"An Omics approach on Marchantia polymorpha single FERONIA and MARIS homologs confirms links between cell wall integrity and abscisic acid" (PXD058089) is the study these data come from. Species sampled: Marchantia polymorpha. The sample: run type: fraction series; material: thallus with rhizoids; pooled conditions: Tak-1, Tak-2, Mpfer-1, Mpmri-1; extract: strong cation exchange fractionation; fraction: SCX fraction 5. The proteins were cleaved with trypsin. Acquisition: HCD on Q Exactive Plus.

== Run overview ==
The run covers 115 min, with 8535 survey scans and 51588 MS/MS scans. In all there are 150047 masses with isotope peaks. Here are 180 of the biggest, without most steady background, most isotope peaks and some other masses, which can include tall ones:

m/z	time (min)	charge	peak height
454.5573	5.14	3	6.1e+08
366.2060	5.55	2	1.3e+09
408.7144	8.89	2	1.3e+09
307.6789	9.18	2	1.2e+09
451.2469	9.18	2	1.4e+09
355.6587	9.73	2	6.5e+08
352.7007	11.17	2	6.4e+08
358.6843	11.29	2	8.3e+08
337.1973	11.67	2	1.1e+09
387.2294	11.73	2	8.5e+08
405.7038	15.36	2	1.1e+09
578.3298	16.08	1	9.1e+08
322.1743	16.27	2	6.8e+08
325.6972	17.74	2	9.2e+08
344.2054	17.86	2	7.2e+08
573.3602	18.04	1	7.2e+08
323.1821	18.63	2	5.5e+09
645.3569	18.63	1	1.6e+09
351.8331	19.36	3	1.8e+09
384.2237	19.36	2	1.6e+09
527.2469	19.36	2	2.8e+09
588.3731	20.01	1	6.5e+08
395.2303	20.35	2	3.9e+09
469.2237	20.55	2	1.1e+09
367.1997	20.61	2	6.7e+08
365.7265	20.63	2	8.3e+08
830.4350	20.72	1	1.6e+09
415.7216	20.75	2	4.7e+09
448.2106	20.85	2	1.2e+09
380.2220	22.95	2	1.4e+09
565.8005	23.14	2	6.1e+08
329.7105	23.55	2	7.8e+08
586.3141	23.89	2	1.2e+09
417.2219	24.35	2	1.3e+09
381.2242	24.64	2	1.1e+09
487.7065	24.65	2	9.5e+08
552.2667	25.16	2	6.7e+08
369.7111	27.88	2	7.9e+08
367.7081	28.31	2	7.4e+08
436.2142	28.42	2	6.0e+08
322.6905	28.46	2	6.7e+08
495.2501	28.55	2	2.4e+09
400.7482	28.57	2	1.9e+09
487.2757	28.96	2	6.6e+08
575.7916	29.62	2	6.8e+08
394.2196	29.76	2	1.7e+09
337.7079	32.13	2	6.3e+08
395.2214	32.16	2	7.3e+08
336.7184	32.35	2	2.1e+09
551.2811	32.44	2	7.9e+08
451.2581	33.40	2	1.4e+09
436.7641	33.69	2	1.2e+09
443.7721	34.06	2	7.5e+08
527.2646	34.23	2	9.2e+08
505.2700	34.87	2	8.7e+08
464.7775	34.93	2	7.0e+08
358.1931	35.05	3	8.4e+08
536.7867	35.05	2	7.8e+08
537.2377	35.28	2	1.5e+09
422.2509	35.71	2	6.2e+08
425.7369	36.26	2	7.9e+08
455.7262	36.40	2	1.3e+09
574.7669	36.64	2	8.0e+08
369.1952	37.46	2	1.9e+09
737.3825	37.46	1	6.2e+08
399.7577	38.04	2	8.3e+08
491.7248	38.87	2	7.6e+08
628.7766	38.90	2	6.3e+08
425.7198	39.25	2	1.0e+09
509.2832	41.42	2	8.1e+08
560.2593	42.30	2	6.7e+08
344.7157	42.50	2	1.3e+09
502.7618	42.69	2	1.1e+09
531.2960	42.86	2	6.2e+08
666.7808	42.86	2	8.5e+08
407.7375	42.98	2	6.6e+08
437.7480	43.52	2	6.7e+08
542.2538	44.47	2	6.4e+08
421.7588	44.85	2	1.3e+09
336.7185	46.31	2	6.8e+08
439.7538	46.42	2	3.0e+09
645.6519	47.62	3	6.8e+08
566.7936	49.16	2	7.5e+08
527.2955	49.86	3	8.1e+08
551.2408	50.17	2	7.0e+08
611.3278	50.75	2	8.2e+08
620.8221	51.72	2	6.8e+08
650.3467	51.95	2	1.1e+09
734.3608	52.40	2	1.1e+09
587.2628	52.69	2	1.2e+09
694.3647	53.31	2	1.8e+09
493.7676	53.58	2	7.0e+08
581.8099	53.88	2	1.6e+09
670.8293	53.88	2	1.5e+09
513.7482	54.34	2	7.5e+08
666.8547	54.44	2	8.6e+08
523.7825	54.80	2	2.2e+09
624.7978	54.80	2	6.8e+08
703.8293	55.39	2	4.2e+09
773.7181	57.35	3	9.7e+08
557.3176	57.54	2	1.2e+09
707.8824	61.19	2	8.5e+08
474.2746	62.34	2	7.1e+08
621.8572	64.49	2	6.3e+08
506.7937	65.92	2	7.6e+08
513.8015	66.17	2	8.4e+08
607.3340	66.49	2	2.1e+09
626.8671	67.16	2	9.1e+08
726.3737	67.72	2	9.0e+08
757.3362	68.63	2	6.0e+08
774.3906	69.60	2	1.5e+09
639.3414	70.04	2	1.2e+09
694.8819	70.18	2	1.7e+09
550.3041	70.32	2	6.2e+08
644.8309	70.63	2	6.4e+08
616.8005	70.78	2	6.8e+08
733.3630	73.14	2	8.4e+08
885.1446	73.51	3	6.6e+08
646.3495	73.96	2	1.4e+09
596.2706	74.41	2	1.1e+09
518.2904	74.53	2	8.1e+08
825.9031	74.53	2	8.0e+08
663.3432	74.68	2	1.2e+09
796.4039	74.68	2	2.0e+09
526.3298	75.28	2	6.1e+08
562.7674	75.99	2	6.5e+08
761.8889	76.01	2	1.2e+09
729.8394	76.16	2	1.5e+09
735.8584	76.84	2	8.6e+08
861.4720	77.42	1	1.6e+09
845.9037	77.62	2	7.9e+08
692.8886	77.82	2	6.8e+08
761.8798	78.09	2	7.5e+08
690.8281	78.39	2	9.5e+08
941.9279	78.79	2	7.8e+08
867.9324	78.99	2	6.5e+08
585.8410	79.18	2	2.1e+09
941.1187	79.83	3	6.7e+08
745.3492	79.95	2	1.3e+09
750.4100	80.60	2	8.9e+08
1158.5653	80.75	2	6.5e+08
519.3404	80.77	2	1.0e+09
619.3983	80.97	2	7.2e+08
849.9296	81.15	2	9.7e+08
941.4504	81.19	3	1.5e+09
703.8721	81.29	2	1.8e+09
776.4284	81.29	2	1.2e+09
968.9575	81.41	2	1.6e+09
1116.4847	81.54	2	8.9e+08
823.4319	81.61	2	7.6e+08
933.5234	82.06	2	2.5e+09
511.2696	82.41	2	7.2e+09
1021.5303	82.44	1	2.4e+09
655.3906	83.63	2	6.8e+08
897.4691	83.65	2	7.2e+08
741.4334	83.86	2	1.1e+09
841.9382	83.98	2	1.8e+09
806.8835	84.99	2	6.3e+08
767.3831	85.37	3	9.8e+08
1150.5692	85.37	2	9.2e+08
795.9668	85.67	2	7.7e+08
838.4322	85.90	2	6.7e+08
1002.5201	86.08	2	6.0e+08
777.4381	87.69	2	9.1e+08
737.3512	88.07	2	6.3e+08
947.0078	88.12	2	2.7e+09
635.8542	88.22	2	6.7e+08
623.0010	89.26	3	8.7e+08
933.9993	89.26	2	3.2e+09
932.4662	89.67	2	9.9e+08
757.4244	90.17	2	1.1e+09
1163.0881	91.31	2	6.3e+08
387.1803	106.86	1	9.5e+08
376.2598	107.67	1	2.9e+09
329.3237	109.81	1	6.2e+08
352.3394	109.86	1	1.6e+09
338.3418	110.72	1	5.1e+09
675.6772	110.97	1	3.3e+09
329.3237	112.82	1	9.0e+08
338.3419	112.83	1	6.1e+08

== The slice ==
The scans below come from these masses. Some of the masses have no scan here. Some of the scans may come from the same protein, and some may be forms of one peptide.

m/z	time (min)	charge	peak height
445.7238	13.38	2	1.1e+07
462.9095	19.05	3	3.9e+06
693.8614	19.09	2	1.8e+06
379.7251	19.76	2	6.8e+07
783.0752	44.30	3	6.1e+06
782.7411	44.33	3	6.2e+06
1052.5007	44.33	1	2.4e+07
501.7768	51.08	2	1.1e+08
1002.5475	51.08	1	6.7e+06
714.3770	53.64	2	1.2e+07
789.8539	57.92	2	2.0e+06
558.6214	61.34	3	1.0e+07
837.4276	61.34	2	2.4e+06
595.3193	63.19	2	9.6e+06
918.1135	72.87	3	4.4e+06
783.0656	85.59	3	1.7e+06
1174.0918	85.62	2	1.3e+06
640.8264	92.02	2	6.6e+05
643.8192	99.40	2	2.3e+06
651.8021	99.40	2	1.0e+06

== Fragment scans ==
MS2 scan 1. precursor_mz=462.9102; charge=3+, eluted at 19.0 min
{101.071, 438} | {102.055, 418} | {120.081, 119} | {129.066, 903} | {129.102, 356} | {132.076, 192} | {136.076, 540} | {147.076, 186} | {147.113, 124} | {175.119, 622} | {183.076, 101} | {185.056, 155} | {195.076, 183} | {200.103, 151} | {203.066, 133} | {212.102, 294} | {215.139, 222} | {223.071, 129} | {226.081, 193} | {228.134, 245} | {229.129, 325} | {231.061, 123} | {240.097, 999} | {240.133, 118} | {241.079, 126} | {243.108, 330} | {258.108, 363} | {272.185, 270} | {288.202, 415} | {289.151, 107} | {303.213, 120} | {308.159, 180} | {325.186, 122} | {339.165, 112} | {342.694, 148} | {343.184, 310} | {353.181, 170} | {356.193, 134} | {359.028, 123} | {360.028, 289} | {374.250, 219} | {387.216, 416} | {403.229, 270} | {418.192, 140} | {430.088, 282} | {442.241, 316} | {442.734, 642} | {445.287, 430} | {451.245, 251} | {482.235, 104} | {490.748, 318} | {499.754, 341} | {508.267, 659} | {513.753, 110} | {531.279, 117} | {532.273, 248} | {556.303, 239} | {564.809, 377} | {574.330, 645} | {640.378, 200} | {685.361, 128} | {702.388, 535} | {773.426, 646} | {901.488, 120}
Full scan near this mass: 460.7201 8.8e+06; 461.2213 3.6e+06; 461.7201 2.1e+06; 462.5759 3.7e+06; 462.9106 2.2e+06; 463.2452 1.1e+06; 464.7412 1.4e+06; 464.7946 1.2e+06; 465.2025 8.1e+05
Fragment assignments:
- 175.119: y_1 +R
- 303.213: y_2 +K
- 374.250: y_3 +A
- 445.287: y_4 +A
- 574.330: y_5 +E
- 702.388: y_6 +Q
- 773.426: y_7 +A
- 387.216: y_7++
- 901.488: y_8 +Q
- 451.245: y_8++
- 508.267: y_9++ +N
- 564.809: y_10++ +L
- 258.108: b_2 +EQ
- 685.361: y_6-NH3
- 342.694: y_6-H2O++
- 343.184: y_6-NH3++
- 442.241: y_8-H2O++
- 442.734: y_8-NH3++
- 499.754: y_9-NH3++
- 240.097: b_2-H2O
- 241.079: b_2-NH3
- 353.181: b_3-H2O
- 102.055: a_1
- 200.103: internal QA
- 228.134: internal LN
- 243.108: internal NQ
- 356.193: internal QLN
- 101.071: imm(Q)
Rank 1: EQLNQAQEAAKR isolated at M+1
ID confidence: 99%
Alternatives: none
Source protein: Acetyltransferase component of pyruvate dehydrogenase complex (AXG93_3822s1260, A0A176WJT1)

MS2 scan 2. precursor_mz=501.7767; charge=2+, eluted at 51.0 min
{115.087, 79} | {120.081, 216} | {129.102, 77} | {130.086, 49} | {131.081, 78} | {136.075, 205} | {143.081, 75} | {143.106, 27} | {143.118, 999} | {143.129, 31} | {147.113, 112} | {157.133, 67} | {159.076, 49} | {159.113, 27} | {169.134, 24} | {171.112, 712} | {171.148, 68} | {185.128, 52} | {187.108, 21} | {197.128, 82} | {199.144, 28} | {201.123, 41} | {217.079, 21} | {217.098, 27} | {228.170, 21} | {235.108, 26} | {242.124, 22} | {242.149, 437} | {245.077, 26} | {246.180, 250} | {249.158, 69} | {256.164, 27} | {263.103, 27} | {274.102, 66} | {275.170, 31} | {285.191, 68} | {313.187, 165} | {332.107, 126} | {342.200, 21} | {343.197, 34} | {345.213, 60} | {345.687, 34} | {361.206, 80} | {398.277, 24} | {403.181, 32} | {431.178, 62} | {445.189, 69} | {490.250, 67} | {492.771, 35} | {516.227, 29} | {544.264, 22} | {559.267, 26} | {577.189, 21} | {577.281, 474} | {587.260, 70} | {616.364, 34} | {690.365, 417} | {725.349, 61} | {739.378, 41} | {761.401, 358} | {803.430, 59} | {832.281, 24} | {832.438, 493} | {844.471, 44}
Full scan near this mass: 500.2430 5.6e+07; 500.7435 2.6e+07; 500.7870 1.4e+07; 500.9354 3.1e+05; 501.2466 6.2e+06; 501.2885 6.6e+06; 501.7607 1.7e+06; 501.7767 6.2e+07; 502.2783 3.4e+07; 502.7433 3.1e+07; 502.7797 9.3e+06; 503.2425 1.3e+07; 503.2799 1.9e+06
Fragment assignments:
- 147.113: y_1 +K
- 246.180: y_2 +V
- 361.206: y_3 +D
- 490.250: y_4 +E
- 577.281: y_5 +S
- 690.365: y_6 +I
- 345.687: y_6++
- 761.401: y_7 +A
- 832.438: y_8 +A
- 171.112: b_2 +GL
- 242.149: b_3 +A
- 313.187: b_4 +A
- 129.102: y_1-H2O
- 130.086: y_1-NH3
- 228.170: y_2-H2O
- 343.197: y_3-H2O
- 559.267: y_5-H2O
- 143.118: a_2
- 285.191: a_4
- 492.771: precursor-H2O++
- 115.087: internal AA-CO
- 143.081: internal AA
- 157.133: internal LA-CO
- 185.128: internal LA
- 201.123: internal IS
- 217.079: internal SE
- 245.077: internal ED
- 256.164: internal LAA
- 332.107: internal SED
- 431.178: internal SEDV
- 445.189: internal ISED
Rank 1: GLAAISEDVK
ID confidence: 99%
Alternatives: none
Source protein: Acetyltransferase component of pyruvate dehydrogenase complex (AXG93_3822s1260, A0A176WJT1)

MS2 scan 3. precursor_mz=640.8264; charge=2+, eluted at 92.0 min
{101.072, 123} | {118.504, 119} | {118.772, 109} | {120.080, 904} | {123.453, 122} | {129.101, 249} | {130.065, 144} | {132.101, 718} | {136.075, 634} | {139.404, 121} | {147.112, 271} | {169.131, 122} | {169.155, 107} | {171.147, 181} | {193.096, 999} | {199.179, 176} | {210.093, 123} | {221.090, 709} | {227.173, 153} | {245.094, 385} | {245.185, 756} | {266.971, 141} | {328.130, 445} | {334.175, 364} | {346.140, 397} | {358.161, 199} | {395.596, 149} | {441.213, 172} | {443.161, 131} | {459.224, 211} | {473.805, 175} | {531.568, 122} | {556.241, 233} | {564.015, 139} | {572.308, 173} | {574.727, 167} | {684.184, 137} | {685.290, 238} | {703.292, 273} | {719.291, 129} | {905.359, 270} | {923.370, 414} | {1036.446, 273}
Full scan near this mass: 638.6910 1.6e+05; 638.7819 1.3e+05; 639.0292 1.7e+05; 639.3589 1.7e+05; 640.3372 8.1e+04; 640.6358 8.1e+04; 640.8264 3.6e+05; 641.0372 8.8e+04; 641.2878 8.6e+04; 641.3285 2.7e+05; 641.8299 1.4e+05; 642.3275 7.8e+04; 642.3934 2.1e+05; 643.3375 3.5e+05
Fragment assignments:
- 132.101: y_1 +L
- 245.185: y_2 +L
- 221.090: b_2 +GY
- 334.175: b_3 +I
- 923.370: b_8
- 1036.446: b_9 +L
- 227.173: y_2-H2O
- 905.359: b_8-H2O
- 193.096: a_2
- 245.094: internal PM(+15.99)
- 328.130: internal PM(+15.99)T-H2O
- 346.140: internal PM(+15.99)T
- 358.161: internal IED
- 459.224: internal PM(+15.99)TL
- 572.308: internal PM(+15.99)TLL
- 136.075: imm(Y)
Rank 1: GYIEDPM(+15.99)TLLL
ID confidence: 99%
Alternatives: none
Source protein: Acetyltransferase component of pyruvate dehydrogenase complex (AXG93_3822s1260, A0A176WJT1)

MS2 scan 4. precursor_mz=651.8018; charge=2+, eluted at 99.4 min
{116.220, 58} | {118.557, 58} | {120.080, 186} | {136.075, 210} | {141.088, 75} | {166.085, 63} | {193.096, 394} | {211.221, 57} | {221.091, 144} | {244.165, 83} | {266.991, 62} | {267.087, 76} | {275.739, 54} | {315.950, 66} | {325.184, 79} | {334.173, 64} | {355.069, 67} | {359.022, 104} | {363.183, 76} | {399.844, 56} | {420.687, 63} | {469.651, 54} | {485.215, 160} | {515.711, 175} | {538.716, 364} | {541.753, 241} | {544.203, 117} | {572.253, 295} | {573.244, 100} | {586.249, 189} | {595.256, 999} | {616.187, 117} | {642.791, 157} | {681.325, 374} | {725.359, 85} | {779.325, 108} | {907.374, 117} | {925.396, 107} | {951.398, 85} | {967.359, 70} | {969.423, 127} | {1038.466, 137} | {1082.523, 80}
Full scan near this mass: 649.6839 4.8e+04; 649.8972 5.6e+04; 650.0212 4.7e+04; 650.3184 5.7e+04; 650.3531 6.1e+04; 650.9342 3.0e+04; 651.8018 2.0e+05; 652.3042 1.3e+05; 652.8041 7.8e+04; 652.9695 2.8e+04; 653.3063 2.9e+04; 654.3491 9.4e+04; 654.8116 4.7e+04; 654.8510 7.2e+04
Fragment assignments:
- 969.423: y_8
- 221.091: b_2 +GY
- 334.173: b_3 +I
- 616.187: b_5 +E(+37.95)D
- 951.398: y_8-H2O
- 193.096: a_2
- 642.791: precursor-H2O++
- 136.075: imm(Y)
Rank 1: GYIEDPMTLLL, carrying a calcium ion in place of two protons (+37.947 Da) at an undetermined site
ID confidence: 40%
Alternatives: something else, probability 60%
Source protein: Acetyltransferase component of pyruvate dehydrogenase complex (AXG93_3822s1260, A0A176WJT1), if the peptide is right

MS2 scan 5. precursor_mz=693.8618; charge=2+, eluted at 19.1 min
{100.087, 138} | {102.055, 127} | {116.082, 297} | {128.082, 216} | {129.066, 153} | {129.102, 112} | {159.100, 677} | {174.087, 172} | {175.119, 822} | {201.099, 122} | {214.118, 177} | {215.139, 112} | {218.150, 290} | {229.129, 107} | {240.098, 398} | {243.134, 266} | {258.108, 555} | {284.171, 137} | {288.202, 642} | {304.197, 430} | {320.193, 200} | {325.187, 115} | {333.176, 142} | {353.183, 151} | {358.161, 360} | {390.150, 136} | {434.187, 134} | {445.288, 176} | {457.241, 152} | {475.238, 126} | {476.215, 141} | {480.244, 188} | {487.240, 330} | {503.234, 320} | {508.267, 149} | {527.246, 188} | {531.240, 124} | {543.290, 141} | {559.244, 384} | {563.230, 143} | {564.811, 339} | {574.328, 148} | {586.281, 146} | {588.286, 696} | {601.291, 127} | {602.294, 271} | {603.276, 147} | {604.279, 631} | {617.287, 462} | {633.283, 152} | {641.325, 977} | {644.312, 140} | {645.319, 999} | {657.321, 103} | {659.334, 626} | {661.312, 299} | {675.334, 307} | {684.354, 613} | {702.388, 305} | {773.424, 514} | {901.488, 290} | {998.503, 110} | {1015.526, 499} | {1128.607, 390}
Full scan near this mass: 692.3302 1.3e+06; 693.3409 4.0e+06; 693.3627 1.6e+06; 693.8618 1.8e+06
Fragment assignments:
- 175.119: y_1 +R
- 445.288: y_4 +AAK
- 574.328: y_5 +E
- 702.388: y_6 +Q
- 773.424: y_7 +A
- 901.488: y_8 +Q
- 1015.526: y_9 +N
- 508.267: y_9++
- 1128.607: y_10 +L
- 564.811: y_10++
- 258.108: b_2 +EQ
- 998.503: y_9-NH3
- 240.098: b_2-H2O
- 353.183: b_3-H2O
- 102.055: a_1
- 684.354: precursor-H2O++
Rank 1: EQLNQAQEAAKR isolated at M+1
ID confidence: 99%
Alternatives: none
Source protein: Acetyltransferase component of pyruvate dehydrogenase complex (AXG93_3822s1260, A0A176WJT1)

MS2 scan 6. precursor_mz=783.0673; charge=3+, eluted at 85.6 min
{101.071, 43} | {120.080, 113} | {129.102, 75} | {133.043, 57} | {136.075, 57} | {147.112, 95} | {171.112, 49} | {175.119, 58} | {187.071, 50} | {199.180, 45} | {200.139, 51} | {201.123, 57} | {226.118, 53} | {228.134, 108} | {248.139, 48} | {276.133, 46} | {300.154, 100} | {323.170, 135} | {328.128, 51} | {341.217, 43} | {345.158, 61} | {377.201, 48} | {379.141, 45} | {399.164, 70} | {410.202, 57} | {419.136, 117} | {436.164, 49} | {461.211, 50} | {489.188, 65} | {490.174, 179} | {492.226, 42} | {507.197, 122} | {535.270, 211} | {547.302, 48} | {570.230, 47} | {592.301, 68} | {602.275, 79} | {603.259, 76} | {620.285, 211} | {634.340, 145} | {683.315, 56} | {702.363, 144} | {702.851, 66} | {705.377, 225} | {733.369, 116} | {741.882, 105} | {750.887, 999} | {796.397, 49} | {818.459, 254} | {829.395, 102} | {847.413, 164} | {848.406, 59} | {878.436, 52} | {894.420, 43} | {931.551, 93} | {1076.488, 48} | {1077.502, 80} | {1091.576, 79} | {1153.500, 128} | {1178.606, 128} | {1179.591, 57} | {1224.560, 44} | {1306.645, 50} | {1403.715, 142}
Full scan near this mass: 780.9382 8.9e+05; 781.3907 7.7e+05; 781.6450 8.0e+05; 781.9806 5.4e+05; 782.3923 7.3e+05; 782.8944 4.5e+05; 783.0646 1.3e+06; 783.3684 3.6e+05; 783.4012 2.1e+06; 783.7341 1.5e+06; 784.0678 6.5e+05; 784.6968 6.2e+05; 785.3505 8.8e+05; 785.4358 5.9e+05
Fragment assignments:
- 147.112: y_1 +K
- 377.201: y_3 +TE
- 535.270: y_5 +GT
- 634.340: y_6 +V
- 705.377: y_7 +A
- 818.459: y_8 +L
- 931.551: y_9 +I
- 1091.576: y_10 +C(+57.02)
- 1178.606: y_11 +S
- 1403.715: y_13 +PQ
- 702.363: y_13++
- 750.887: y_14++ +P
- 276.133: b_2 +QF
- 436.164: b_3 +C(+57.02)
- 507.197: b_4 +A
- 620.285: b_5 +I
- 733.369: b_6 +I
- 847.413: b_7 +N
- 129.102: y_1-H2O
- 741.882: y_14-H2O++
- 419.136: b_3-NH3
- 489.188: b_4-H2O
- 490.174: b_4-NH3
- 602.275: b_5-H2O
- 603.259: b_5-NH3
- 829.395: b_7-H2O
- 101.071: a_1
- 248.139: a_2
- 171.112: internal AV
- 200.139: internal IN-CO
- 226.118: internal PQ
- 228.134: internal IN
- 323.170: internal PPQ
- 341.217: internal IIN
- 345.158: internal C(+57.02)AI
- 379.141: internal FC(+57.02)A
- 410.202: internal PPQS
- 492.226: internal FC(+57.02)AI
- 570.230: internal PPQSC(+57.02)
- 683.315: internal PPQSC(+57.02)I
- 120.080: imm(F)
- 133.043: imm(C(cam))
Rank 1: QFC(+57.02)AIINPPQSC(+57.02)ILAVGTTEK
ID confidence: 99%
Alternatives: none
Source protein: Acetyltransferase component of pyruvate dehydrogenase complex (AXG93_3822s1260, A0A176WJT1)

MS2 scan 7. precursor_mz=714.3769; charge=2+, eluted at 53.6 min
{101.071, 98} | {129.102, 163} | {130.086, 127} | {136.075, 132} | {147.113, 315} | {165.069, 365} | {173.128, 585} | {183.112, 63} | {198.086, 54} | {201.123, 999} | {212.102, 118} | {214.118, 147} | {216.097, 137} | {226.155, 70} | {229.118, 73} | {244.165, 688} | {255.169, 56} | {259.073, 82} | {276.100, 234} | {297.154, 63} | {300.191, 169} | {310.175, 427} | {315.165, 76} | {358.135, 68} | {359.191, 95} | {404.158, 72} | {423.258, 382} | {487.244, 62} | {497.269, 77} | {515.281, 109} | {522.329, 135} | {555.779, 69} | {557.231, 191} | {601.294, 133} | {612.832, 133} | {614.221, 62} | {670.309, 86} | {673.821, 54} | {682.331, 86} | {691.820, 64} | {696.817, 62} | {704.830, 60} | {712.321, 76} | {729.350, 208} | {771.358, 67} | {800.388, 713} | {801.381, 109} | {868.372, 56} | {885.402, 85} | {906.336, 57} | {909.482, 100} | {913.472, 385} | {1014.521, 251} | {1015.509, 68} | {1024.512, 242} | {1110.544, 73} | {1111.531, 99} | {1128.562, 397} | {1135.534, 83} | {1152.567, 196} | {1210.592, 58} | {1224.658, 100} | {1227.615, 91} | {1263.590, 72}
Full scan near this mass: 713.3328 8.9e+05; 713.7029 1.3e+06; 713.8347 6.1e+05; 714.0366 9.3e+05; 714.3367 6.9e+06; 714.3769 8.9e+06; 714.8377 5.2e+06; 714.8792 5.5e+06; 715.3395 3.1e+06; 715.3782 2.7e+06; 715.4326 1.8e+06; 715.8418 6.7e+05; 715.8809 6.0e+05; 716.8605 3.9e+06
Fragment assignments:
- 147.113: y_1 +K
- 244.165: y_2 +P
- 359.191: y_3 +D
- 601.294: y_5 +NQ
- 729.350: y_6 +Q
- 800.388: y_7 +A
- 913.472: y_8 +L
- 1014.521: y_9 +T
- 1128.562: y_10 +N
- 201.123: b_2 +SL
- 300.191: b_3 +V
- 515.281: b_5 +NT
- 129.102: y_1-H2O
- 130.086: y_1-NH3
- 226.155: y_2-H2O
- 712.321: y_6-NH3
- 1110.544: y_10-H2O
- 1111.531: y_10-NH3
- 555.779: y_10-H2O++
- 183.112: b_2-H2O
- 497.269: b_5-H2O
- 173.128: a_2
- 198.086: internal NT-H2O
- 214.118: internal VN
- 216.097: internal NT
- 297.154: internal VNT-H2O
- 315.165: internal VNT
- 358.135: internal NQD
- 101.071: imm(Q)
Rank 1: SLVNTLAQNQDPK
ID confidence: 99%
Alternatives: none
Source protein: Uncharacterized protein (AXG93_885s1090, A0A176WCY1)

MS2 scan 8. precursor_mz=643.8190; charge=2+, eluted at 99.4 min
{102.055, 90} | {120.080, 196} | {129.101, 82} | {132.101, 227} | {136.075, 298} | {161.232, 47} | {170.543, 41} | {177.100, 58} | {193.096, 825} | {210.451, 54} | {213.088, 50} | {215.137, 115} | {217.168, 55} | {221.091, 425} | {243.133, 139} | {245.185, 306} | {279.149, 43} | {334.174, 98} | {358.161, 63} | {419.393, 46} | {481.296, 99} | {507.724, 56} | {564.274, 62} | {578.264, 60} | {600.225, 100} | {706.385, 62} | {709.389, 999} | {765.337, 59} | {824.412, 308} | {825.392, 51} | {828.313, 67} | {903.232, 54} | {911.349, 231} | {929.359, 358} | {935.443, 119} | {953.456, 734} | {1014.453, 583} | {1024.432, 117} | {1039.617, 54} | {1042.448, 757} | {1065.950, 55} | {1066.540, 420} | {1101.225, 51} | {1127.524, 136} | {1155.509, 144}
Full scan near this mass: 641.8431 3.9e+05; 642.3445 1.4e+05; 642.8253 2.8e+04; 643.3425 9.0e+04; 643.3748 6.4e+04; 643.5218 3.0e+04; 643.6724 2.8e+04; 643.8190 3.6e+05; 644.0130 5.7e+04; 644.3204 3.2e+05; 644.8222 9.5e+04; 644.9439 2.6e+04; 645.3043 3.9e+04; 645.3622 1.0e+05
Against scan 3, the neutral mass is about 5.99 Da heavier. Shared peaks include scan 3's b_2, b_3, y_1 and y_2. Moved by the same mass: scan 3's b_8 to 929.359, b_9 to 1042.448.
Fragment assignments:
- 132.101: y_1 +L
- 245.185: y_2 +L
- 824.412: y_7
- 953.456: y_8 +E
- 1066.540: y_9 +I
- 221.091: b_2 +GY
- 334.174: b_3 +I
- 600.225: b_5 +ED(+21.98)
- 828.313: b_7 +PM
- 929.359: b_8 +T
- 1042.448: b_9 +L
- 935.443: y_8-H2O
- 911.349: b_8-H2O
- 1024.432: b_9-H2O
- 193.096: a_2
- 1014.453: a_9
- 215.137: internal TL
- 243.133: internal IE
- 102.055: imm(E)
- 136.075: imm(Y)
Rank 1: GYIEDPMTLLL plus a sodium ion in place of a proton (+21.982 Da), site not determined
ID confidence: 90%
Alternatives: none
Source protein: Acetyltransferase component of pyruvate dehydrogenase complex (AXG93_3822s1260, A0A176WJT1)

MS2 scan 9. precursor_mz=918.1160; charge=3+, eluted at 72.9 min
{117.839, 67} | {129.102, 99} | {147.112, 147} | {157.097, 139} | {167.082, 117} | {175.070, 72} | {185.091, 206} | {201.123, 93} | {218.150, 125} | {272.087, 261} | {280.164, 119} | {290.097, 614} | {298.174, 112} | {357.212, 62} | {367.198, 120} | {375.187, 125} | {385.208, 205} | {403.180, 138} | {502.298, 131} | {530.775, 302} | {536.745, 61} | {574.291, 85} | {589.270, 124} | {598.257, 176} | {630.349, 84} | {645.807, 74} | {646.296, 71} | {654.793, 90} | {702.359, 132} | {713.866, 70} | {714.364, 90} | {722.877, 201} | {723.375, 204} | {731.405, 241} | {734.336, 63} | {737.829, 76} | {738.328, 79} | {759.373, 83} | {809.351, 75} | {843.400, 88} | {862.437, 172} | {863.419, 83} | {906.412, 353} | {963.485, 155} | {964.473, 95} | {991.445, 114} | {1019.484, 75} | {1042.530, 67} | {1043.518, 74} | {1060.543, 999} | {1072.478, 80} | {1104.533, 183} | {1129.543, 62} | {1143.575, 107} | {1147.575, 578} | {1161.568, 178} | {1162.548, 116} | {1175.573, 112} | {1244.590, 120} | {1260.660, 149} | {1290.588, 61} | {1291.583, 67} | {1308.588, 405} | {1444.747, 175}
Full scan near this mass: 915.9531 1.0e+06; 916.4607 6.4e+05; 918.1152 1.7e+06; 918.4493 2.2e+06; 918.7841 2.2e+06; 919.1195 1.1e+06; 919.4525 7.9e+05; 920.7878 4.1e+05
Fragment assignments:
- 147.112: y_1 +K
- 218.150: y_2 +A
- 502.298: y_5 +GNI
- 630.349: y_6 +Q
- 731.405: y_7 +T
- 862.437: y_8 +M
- 963.485: y_9 +T
- 1060.543: y_10 +P
- 530.775: y_10++
- 1147.575: y_11 +S
- 574.291: y_11++
- 1260.660: y_12 +L
- 1444.747: y_14 +PS
- 722.877: y_14++
- 1175.573: y_22++
- 175.070: b_2 +SS
- 290.097: b_3 +D
- 403.180: b_4 +L
- 734.336: b_7 +PPH
- 991.445: b_9 +QE
- 1104.533: b_10 +I
- 1308.588: b_12 +GM(+15.99)
- 654.793: b_12++
- 129.102: y_1-H2O
- 201.123: y_2-NH3
- 1042.530: y_10-H2O
- 1043.518: y_10-NH3
- 713.866: y_14-H2O++
- 1143.575: y_22-CH4SO++
- 272.087: b_3-H2O
- 1244.590: b_12-CH4SO
- 1290.588: b_12-H2O
- 737.829: b_14-H2O++
- 738.328: b_14-NH3++
- 375.187: a_4
- 157.097: internal PS-CO
- 167.082: internal PS-H2O
- 185.091: internal PS
- 280.164: internal PSL-H2O
- 298.174: internal PSL
- 385.208: internal PSLS
- 589.270: internal PPHQE
- 702.359: internal PPHQEI
- 714.364: y_14-H2O++ M+1
- 723.375: y_14++ M+1
- 1291.583: b_12-H2O M+1
Rank 1: SSDLPPHQEIGM(+15.99)PSLSPTMTQGNIAK
ID confidence: 99%
Alternatives: none
Source protein: Acetyltransferase component of pyruvate dehydrogenase complex (AXG93_3822s1260, A0A176WJT1)

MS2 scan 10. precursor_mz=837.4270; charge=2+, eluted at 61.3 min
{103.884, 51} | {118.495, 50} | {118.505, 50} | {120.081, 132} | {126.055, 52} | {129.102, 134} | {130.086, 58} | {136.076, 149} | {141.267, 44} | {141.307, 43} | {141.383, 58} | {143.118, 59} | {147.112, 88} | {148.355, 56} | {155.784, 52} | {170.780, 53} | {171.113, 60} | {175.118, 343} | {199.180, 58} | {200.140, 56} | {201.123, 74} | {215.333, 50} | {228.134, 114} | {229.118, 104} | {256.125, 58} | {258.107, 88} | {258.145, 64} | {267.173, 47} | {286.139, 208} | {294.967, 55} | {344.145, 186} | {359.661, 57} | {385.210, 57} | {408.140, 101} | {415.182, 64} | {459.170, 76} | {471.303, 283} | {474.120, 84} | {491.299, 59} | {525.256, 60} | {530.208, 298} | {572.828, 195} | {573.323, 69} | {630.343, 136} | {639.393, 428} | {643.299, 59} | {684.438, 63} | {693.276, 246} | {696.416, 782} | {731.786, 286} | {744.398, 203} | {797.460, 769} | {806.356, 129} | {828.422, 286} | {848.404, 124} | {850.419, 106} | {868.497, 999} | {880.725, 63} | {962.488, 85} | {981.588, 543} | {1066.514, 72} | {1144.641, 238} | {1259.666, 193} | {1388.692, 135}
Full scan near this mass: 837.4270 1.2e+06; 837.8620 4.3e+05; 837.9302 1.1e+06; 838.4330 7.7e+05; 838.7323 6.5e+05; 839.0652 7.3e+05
Fragment assignments:
- 175.118: y_1 +R
- 471.303: y_4 +PAK
- 639.393: y_6 +PA
- 696.416: y_7 +G
- 797.460: y_8 +T
- 868.497: y_9 +A
- 981.588: y_10 +L
- 491.299: y_10++
- 1144.641: y_11 +Y
- 572.828: y_11++
- 1259.666: y_12 +D
- 630.343: y_12++
- 1388.692: y_13 +E
- 744.398: y_14++ +V
- 286.139: b_3 +ADV
- 415.182: b_4 +E
- 530.208: b_5 +D
- 693.276: b_6 +Y
- 806.356: b_7 +L
- 258.145: a_3
- 828.422: precursor-H2O++
- 200.140: internal AK
- 201.123: internal VE-CO
- 229.118: internal VE
- 344.145: internal DVE
- 408.140: internal EDY
- 459.170: internal DVED
- 136.076: imm(Y)
Rank 1: ADVEDYLATGPAPAKR
ID confidence: 99%
Alternatives: none
Source protein: Acetyltransferase component of pyruvate dehydrogenase complex (AXG93_3822s1260, A0A176WJT1)

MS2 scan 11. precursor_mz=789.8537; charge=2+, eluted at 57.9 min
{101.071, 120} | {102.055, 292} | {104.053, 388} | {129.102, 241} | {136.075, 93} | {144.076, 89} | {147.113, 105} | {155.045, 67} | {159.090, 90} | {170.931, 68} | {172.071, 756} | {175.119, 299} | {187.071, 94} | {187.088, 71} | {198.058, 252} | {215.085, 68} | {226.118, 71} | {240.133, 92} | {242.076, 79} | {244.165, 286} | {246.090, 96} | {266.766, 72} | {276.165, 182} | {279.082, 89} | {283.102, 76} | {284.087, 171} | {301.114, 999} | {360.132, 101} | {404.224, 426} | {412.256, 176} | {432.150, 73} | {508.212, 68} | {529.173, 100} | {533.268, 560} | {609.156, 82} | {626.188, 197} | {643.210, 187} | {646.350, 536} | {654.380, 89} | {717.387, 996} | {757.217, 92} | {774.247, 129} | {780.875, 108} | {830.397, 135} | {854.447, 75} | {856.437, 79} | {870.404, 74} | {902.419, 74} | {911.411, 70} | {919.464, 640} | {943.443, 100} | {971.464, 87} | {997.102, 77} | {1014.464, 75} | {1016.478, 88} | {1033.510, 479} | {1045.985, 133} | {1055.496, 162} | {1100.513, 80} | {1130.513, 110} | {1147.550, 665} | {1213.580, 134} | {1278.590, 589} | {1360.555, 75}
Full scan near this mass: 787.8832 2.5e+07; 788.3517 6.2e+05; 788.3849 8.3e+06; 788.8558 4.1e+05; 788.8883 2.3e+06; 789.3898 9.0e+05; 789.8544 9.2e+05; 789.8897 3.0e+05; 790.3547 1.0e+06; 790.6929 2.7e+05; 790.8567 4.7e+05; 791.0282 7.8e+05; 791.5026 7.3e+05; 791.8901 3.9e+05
Fragment assignments:
- 175.119: y_1 +R
- 276.165: y_2 +T
- 404.224: y_3 +Q
- 533.268: y_4 +E
- 646.350: y_5 +L
- 717.387: y_6 +A
- 919.464: y_8 +MA
- 1033.510: y_9 +N
- 1147.550: y_10 +N
- 1278.590: y_11 +M
- 172.071: b_2 +NG
- 301.114: b_3 +E
- 432.150: b_4 +M
- 1016.478: y_9-NH3
- 1130.513: y_10-NH3
- 155.045: b_2-NH3
- 283.102: b_3-H2O
- 284.087: b_3-NH3
- 529.173: b_5-NH3
- 643.210: b_6-NH3
- 774.247: b_7-NH3
- 144.076: a_2
- 187.071: internal GE
- 246.090: internal MN
- 360.132: internal MNN
- 101.071: imm(Q)
- 102.055: imm(E)
- 104.053: imm(M)
Rank 1: NGEMNNMAALEQTR
ID confidence: 99%
Alternatives: none
Source protein: Uncharacterized protein (AXG93_885s1090, A0A176WCY1)

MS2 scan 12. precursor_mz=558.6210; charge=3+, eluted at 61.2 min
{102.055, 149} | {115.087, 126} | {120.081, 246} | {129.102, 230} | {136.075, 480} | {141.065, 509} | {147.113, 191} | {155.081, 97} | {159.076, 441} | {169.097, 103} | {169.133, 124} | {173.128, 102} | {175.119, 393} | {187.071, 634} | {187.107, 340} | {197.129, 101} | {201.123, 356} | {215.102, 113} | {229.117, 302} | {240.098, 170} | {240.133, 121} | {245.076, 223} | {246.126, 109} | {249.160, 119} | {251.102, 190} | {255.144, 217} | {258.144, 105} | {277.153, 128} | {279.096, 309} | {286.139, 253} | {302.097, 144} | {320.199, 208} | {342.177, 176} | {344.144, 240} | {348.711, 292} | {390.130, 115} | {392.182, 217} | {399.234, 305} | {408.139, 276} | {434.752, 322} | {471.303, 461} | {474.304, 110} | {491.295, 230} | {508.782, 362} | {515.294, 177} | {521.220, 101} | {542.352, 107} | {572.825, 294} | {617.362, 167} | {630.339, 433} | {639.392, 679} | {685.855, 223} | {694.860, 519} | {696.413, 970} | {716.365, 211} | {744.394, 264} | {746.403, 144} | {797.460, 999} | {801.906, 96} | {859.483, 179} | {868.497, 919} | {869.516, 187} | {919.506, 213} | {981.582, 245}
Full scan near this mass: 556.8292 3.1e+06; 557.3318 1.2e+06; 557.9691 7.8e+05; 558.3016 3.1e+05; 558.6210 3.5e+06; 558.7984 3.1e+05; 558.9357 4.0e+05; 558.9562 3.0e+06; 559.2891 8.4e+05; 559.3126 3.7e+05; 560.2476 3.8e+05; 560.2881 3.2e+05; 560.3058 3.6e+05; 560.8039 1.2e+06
The same neutral mass as scan 10, at another charge and at about the same time. The peaks in common include scan 10's y_7, y_8, y_9, y_10, y_10++, y_11++, y_12++ and y_14++.
Fragment assignments:
- 175.119: y_1 +R
- 471.303: y_4 +PAK
- 639.392: y_6 +PA
- 320.199: y_6++
- 696.413: y_7 +G
- 348.711: y_7++
- 797.460: y_8 +T
- 399.234: y_8++
- 868.497: y_9 +A
- 434.752: y_9++
- 981.582: y_10 +L
- 491.295: y_10++
- 572.825: y_11++ +Y
- 630.339: y_12++ +D
- 694.860: y_13++ +E
- 744.394: y_14++ +V
- 801.906: y_15++ +D
- 187.071: b_2 +AD
- 286.139: b_3 +V
- 685.855: y_13-H2O++
- 159.076: a_2
- 258.144: a_3
- 155.081: internal GP
- 169.097: internal PA
- 187.107: internal DV-CO
- 201.123: internal VE-CO
- 215.102: internal DV
- 229.117: internal VE
- 240.133: internal APA
- 245.076: internal ED
- 249.160: internal YL-CO
- 251.102: internal DY-CO
- 277.153: internal YL
- 279.096: internal DY
- 344.144: internal DVE
- 390.130: internal EDY-H2O
- 392.182: internal DYL
- 408.139: internal EDY
- 521.220: internal EDYL
- 102.055: imm(E)
- 136.075: imm(Y)
Rank 1: ADVEDYLATGPAPAKR
ID confidence: 99%
Alternatives: none
Source protein: Acetyltransferase component of pyruvate dehydrogenase complex (AXG93_3822s1260, A0A176WJT1)

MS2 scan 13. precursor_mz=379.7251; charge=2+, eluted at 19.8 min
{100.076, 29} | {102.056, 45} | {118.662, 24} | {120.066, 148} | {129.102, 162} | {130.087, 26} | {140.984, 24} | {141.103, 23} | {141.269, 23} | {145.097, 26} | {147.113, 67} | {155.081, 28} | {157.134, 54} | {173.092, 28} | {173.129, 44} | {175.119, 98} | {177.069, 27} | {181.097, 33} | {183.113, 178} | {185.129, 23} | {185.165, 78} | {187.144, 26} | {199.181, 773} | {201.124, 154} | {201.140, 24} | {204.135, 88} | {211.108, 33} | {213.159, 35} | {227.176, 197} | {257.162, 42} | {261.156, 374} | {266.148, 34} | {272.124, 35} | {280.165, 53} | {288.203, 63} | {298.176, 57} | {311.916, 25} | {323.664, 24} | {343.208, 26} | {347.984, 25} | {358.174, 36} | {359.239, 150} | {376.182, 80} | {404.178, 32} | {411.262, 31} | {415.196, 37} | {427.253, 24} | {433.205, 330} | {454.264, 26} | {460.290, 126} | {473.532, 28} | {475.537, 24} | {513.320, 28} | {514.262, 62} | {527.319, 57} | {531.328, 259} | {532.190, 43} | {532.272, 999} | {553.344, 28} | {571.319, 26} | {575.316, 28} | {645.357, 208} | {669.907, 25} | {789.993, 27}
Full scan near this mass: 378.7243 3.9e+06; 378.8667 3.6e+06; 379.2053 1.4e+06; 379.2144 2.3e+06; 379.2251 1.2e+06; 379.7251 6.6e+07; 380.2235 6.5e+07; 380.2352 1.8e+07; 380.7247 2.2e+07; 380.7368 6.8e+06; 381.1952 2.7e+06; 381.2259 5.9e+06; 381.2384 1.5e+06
Fragment assignments:
- 147.113: y_1 +K
- 204.135: y_2 +G
- 261.156: y_3 +G
- 376.182: y_4 +D
- 433.205: y_5 +G
- 532.272: y_6 +V
- 645.357: y_7 +I
- 227.176: b_2 +II
- 129.102: y_1-H2O
- 130.087: y_1-NH3
- 358.174: y_4-H2O
- 415.196: y_5-H2O
- 514.262: y_6-H2O
- 199.181: a_2
- 185.165: internal IV-CO
- 213.159: internal IV
- 272.124: internal VGD
Rank 1: IIVGDGGK
ID confidence: 99%
Alternatives: none
Source protein: Acetyltransferase component of pyruvate dehydrogenase complex (AXG93_3822s1260, A0A176WJT1)

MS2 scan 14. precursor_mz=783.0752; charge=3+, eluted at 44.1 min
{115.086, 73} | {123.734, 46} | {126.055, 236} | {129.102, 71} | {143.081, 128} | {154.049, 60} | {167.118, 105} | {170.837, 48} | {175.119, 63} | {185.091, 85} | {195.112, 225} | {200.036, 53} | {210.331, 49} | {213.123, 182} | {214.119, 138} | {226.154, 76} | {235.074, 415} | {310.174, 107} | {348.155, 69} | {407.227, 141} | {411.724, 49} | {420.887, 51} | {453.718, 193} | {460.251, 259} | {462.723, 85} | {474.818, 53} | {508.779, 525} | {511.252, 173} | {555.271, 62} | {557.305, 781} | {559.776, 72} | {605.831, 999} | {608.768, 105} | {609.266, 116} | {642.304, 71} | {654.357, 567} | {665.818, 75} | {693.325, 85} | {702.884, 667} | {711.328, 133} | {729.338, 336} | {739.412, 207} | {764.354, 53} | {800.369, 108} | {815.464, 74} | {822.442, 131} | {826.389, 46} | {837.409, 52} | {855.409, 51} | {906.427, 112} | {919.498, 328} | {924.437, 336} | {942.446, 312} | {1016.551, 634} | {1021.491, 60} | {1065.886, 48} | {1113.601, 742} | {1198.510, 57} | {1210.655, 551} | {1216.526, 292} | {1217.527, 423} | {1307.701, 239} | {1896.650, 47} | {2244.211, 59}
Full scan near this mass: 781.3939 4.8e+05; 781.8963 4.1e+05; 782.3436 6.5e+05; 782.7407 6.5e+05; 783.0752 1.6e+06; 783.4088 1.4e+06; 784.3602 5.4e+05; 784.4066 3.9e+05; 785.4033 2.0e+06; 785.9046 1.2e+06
Fragment assignments:
- 175.119: y_1 +R
- 822.442: y_8
- 411.724: y_8++
- 919.498: y_9 +P
- 460.251: y_9++
- 1016.551: y_10 +P
- 508.779: y_10++
- 1113.601: y_11 +P
- 557.305: y_11++
- 1210.655: y_12 +P
- 605.831: y_12++
- 1307.701: y_13 +P
- 654.357: y_13++
- 702.884: y_14++ +P
- 143.081: b_2 +AA
- 214.119: b_3 +A
- 855.409: b_9
- 942.446: b_10 +S
- 837.409: b_9-H2O
- 924.437: b_10-H2O
- 462.723: b_10-H2O++
- 1021.491: b_11-H2O
- 511.252: b_11-H2O++
- 559.776: b_12-H2O++
- 115.086: a_2
- 167.118: internal PP-CO
- 185.091: internal SP
- 195.112: internal PP
- 226.154: internal PK
- 642.304: internal PKEEAS
Rank 1: AAAPKEEASSPPPPPPPSPTPAPR isolated at M+1
ID confidence: 90%
Alternatives: none
Source protein: Acetyltransferase component of pyruvate dehydrogenase complex (AXG93_3822s1260, A0A176WJT1)

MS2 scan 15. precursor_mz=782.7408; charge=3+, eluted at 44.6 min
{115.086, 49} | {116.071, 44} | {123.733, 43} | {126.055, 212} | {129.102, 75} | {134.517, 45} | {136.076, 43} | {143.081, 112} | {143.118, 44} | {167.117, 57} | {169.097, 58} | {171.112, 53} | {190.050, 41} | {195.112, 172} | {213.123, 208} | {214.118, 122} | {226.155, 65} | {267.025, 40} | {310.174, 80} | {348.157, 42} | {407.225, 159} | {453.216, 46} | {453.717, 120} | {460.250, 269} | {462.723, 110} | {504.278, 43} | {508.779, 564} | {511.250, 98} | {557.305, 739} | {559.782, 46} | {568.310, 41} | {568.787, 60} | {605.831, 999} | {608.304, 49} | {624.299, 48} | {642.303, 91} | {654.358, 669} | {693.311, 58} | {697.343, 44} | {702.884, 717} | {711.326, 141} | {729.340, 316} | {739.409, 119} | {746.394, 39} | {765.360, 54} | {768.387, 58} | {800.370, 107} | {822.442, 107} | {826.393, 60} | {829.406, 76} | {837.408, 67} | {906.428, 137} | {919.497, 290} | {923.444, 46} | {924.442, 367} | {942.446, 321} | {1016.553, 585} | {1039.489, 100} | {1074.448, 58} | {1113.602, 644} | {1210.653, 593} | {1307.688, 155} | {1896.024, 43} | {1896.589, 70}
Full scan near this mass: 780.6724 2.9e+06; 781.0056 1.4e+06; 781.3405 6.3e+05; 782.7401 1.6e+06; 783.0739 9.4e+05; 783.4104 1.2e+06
Fragment assignments:
- 822.442: y_8
- 919.497: y_9 +P
- 460.250: y_9++
- 1016.553: y_10 +P
- 508.779: y_10++
- 1113.602: y_11 +P
- 557.305: y_11++
- 1210.653: y_12 +P
- 605.831: y_12++
- 654.358: y_13++ +P
- 702.884: y_14++ +P
- 746.394: y_15++ +S
- 143.081: b_2 +AA
- 214.118: b_3 +A
- 568.310: b_6 +PKE
- 697.343: b_7 +E
- 768.387: b_8 +A
- 942.446: b_10 +SS
- 1039.489: b_11 +P
- 568.787: b_12++ +P
- 837.408: b_9-H2O
- 924.442: b_10-H2O
- 462.723: b_10-H2O++
- 511.250: b_11-H2O++
- 559.782: b_12-H2O++
- 608.304: b_13-H2O++
- 115.086: a_2
- 167.117: internal PP-CO
- 169.097: internal AP
- 195.112: internal PP
- 226.155: internal PK
- 642.303: internal PKEEAS
Rank 1: AAAPKEEASSPPPPPPPSPTPAPR
ID confidence: 99%
Alternatives: none
Source protein: Acetyltransferase component of pyruvate dehydrogenase complex (AXG93_3822s1260, A0A176WJT1)

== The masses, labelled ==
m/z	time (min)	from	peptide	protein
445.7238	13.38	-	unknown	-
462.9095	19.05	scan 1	EQLNQAQEAAKR isolated at M+1	Acetyltransferase component of pyruvate dehydrogenase complex (A0A176WJT1)
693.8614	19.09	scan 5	EQLNQAQEAAKR isolated at M+1	Acetyltransferase component of pyruvate dehydrogenase complex (A0A176WJT1)
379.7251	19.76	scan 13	IIVGDGGK	Acetyltransferase component of pyruvate dehydrogenase complex (A0A176WJT1)
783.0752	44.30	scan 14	AAAPKEEASSPPPPPPPSPTPAPR isolated at M+1	Acetyltransferase component of pyruvate dehydrogenase complex (A0A176WJT1)
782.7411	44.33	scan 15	AAAPKEEASSPPPPPPPSPTPAPR	Acetyltransferase component of pyruvate dehydrogenase complex (A0A176WJT1)
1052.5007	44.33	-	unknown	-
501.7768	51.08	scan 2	GLAAISEDVK	Acetyltransferase component of pyruvate dehydrogenase complex (A0A176WJT1)
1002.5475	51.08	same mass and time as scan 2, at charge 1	GLAAISEDVK	Acetyltransferase component of pyruvate dehydrogenase complex (A0A176WJT1)
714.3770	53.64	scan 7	SLVNTLAQNQDPK	Uncharacterized protein (A0A176WCY1)
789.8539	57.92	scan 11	NGEMNNMAALEQTR	Uncharacterized protein (A0A176WCY1)
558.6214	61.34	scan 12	ADVEDYLATGPAPAKR	Acetyltransferase component of pyruvate dehydrogenase complex (A0A176WJT1)
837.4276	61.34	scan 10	ADVEDYLATGPAPAKR	Acetyltransferase component of pyruvate dehydrogenase complex (A0A176WJT1)
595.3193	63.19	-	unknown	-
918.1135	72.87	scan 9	SSDLPPHQEIGM(+15.99)PSLSPTMTQGNIAK	Acetyltransferase component of pyruvate dehydrogenase complex (A0A176WJT1)
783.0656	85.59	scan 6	QFC(+57.02)AIINPPQSC(+57.02)ILAVGTTEK	Acetyltransferase component of pyruvate dehydrogenase complex (A0A176WJT1)
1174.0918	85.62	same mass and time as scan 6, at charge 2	QFC(+57.02)AIINPPQSC(+57.02)ILAVGTTEK	Acetyltransferase component of pyruvate dehydrogenase complex (A0A176WJT1)
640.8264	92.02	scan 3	GYIEDPM(+15.99)TLLL	Acetyltransferase component of pyruvate dehydrogenase complex (A0A176WJT1)
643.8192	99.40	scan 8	GYIEDPMTLLL, carrying a sodium ion in place of a proton (+21.982 Da) at an undetermined site	Acetyltransferase component of pyruvate dehydrogenase complex (A0A176WJT1)
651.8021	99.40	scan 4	GYIEDPMTLLL with a calcium ion in place of two protons (+37.947 Da) (unlocalised) (only a guess)	Acetyltransferase component of pyruvate dehydrogenase complex (A0A176WJT1), if the peptide is right

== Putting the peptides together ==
- Scans 1, 2, 3, 5, 6, 8, 9, 10, 12, 13, 14 and 15: 8 peptides of Acetyltransferase component of pyruvate dehydrogenase complex (AXG93_3822s1260, A0A176WJT1). These scans cover residues 289-314, 352-359, 393-416, 466-481, 549-560, 622-631, 665-685 and 727-737 of its 737 residues. Scan 4 may belong here too.
- Scans 7 and 11: 2 peptides of Uncharacterized protein (AXG93_885s1090, A0A176WCY1). These scans cover residues 306-332 of its 753 residues.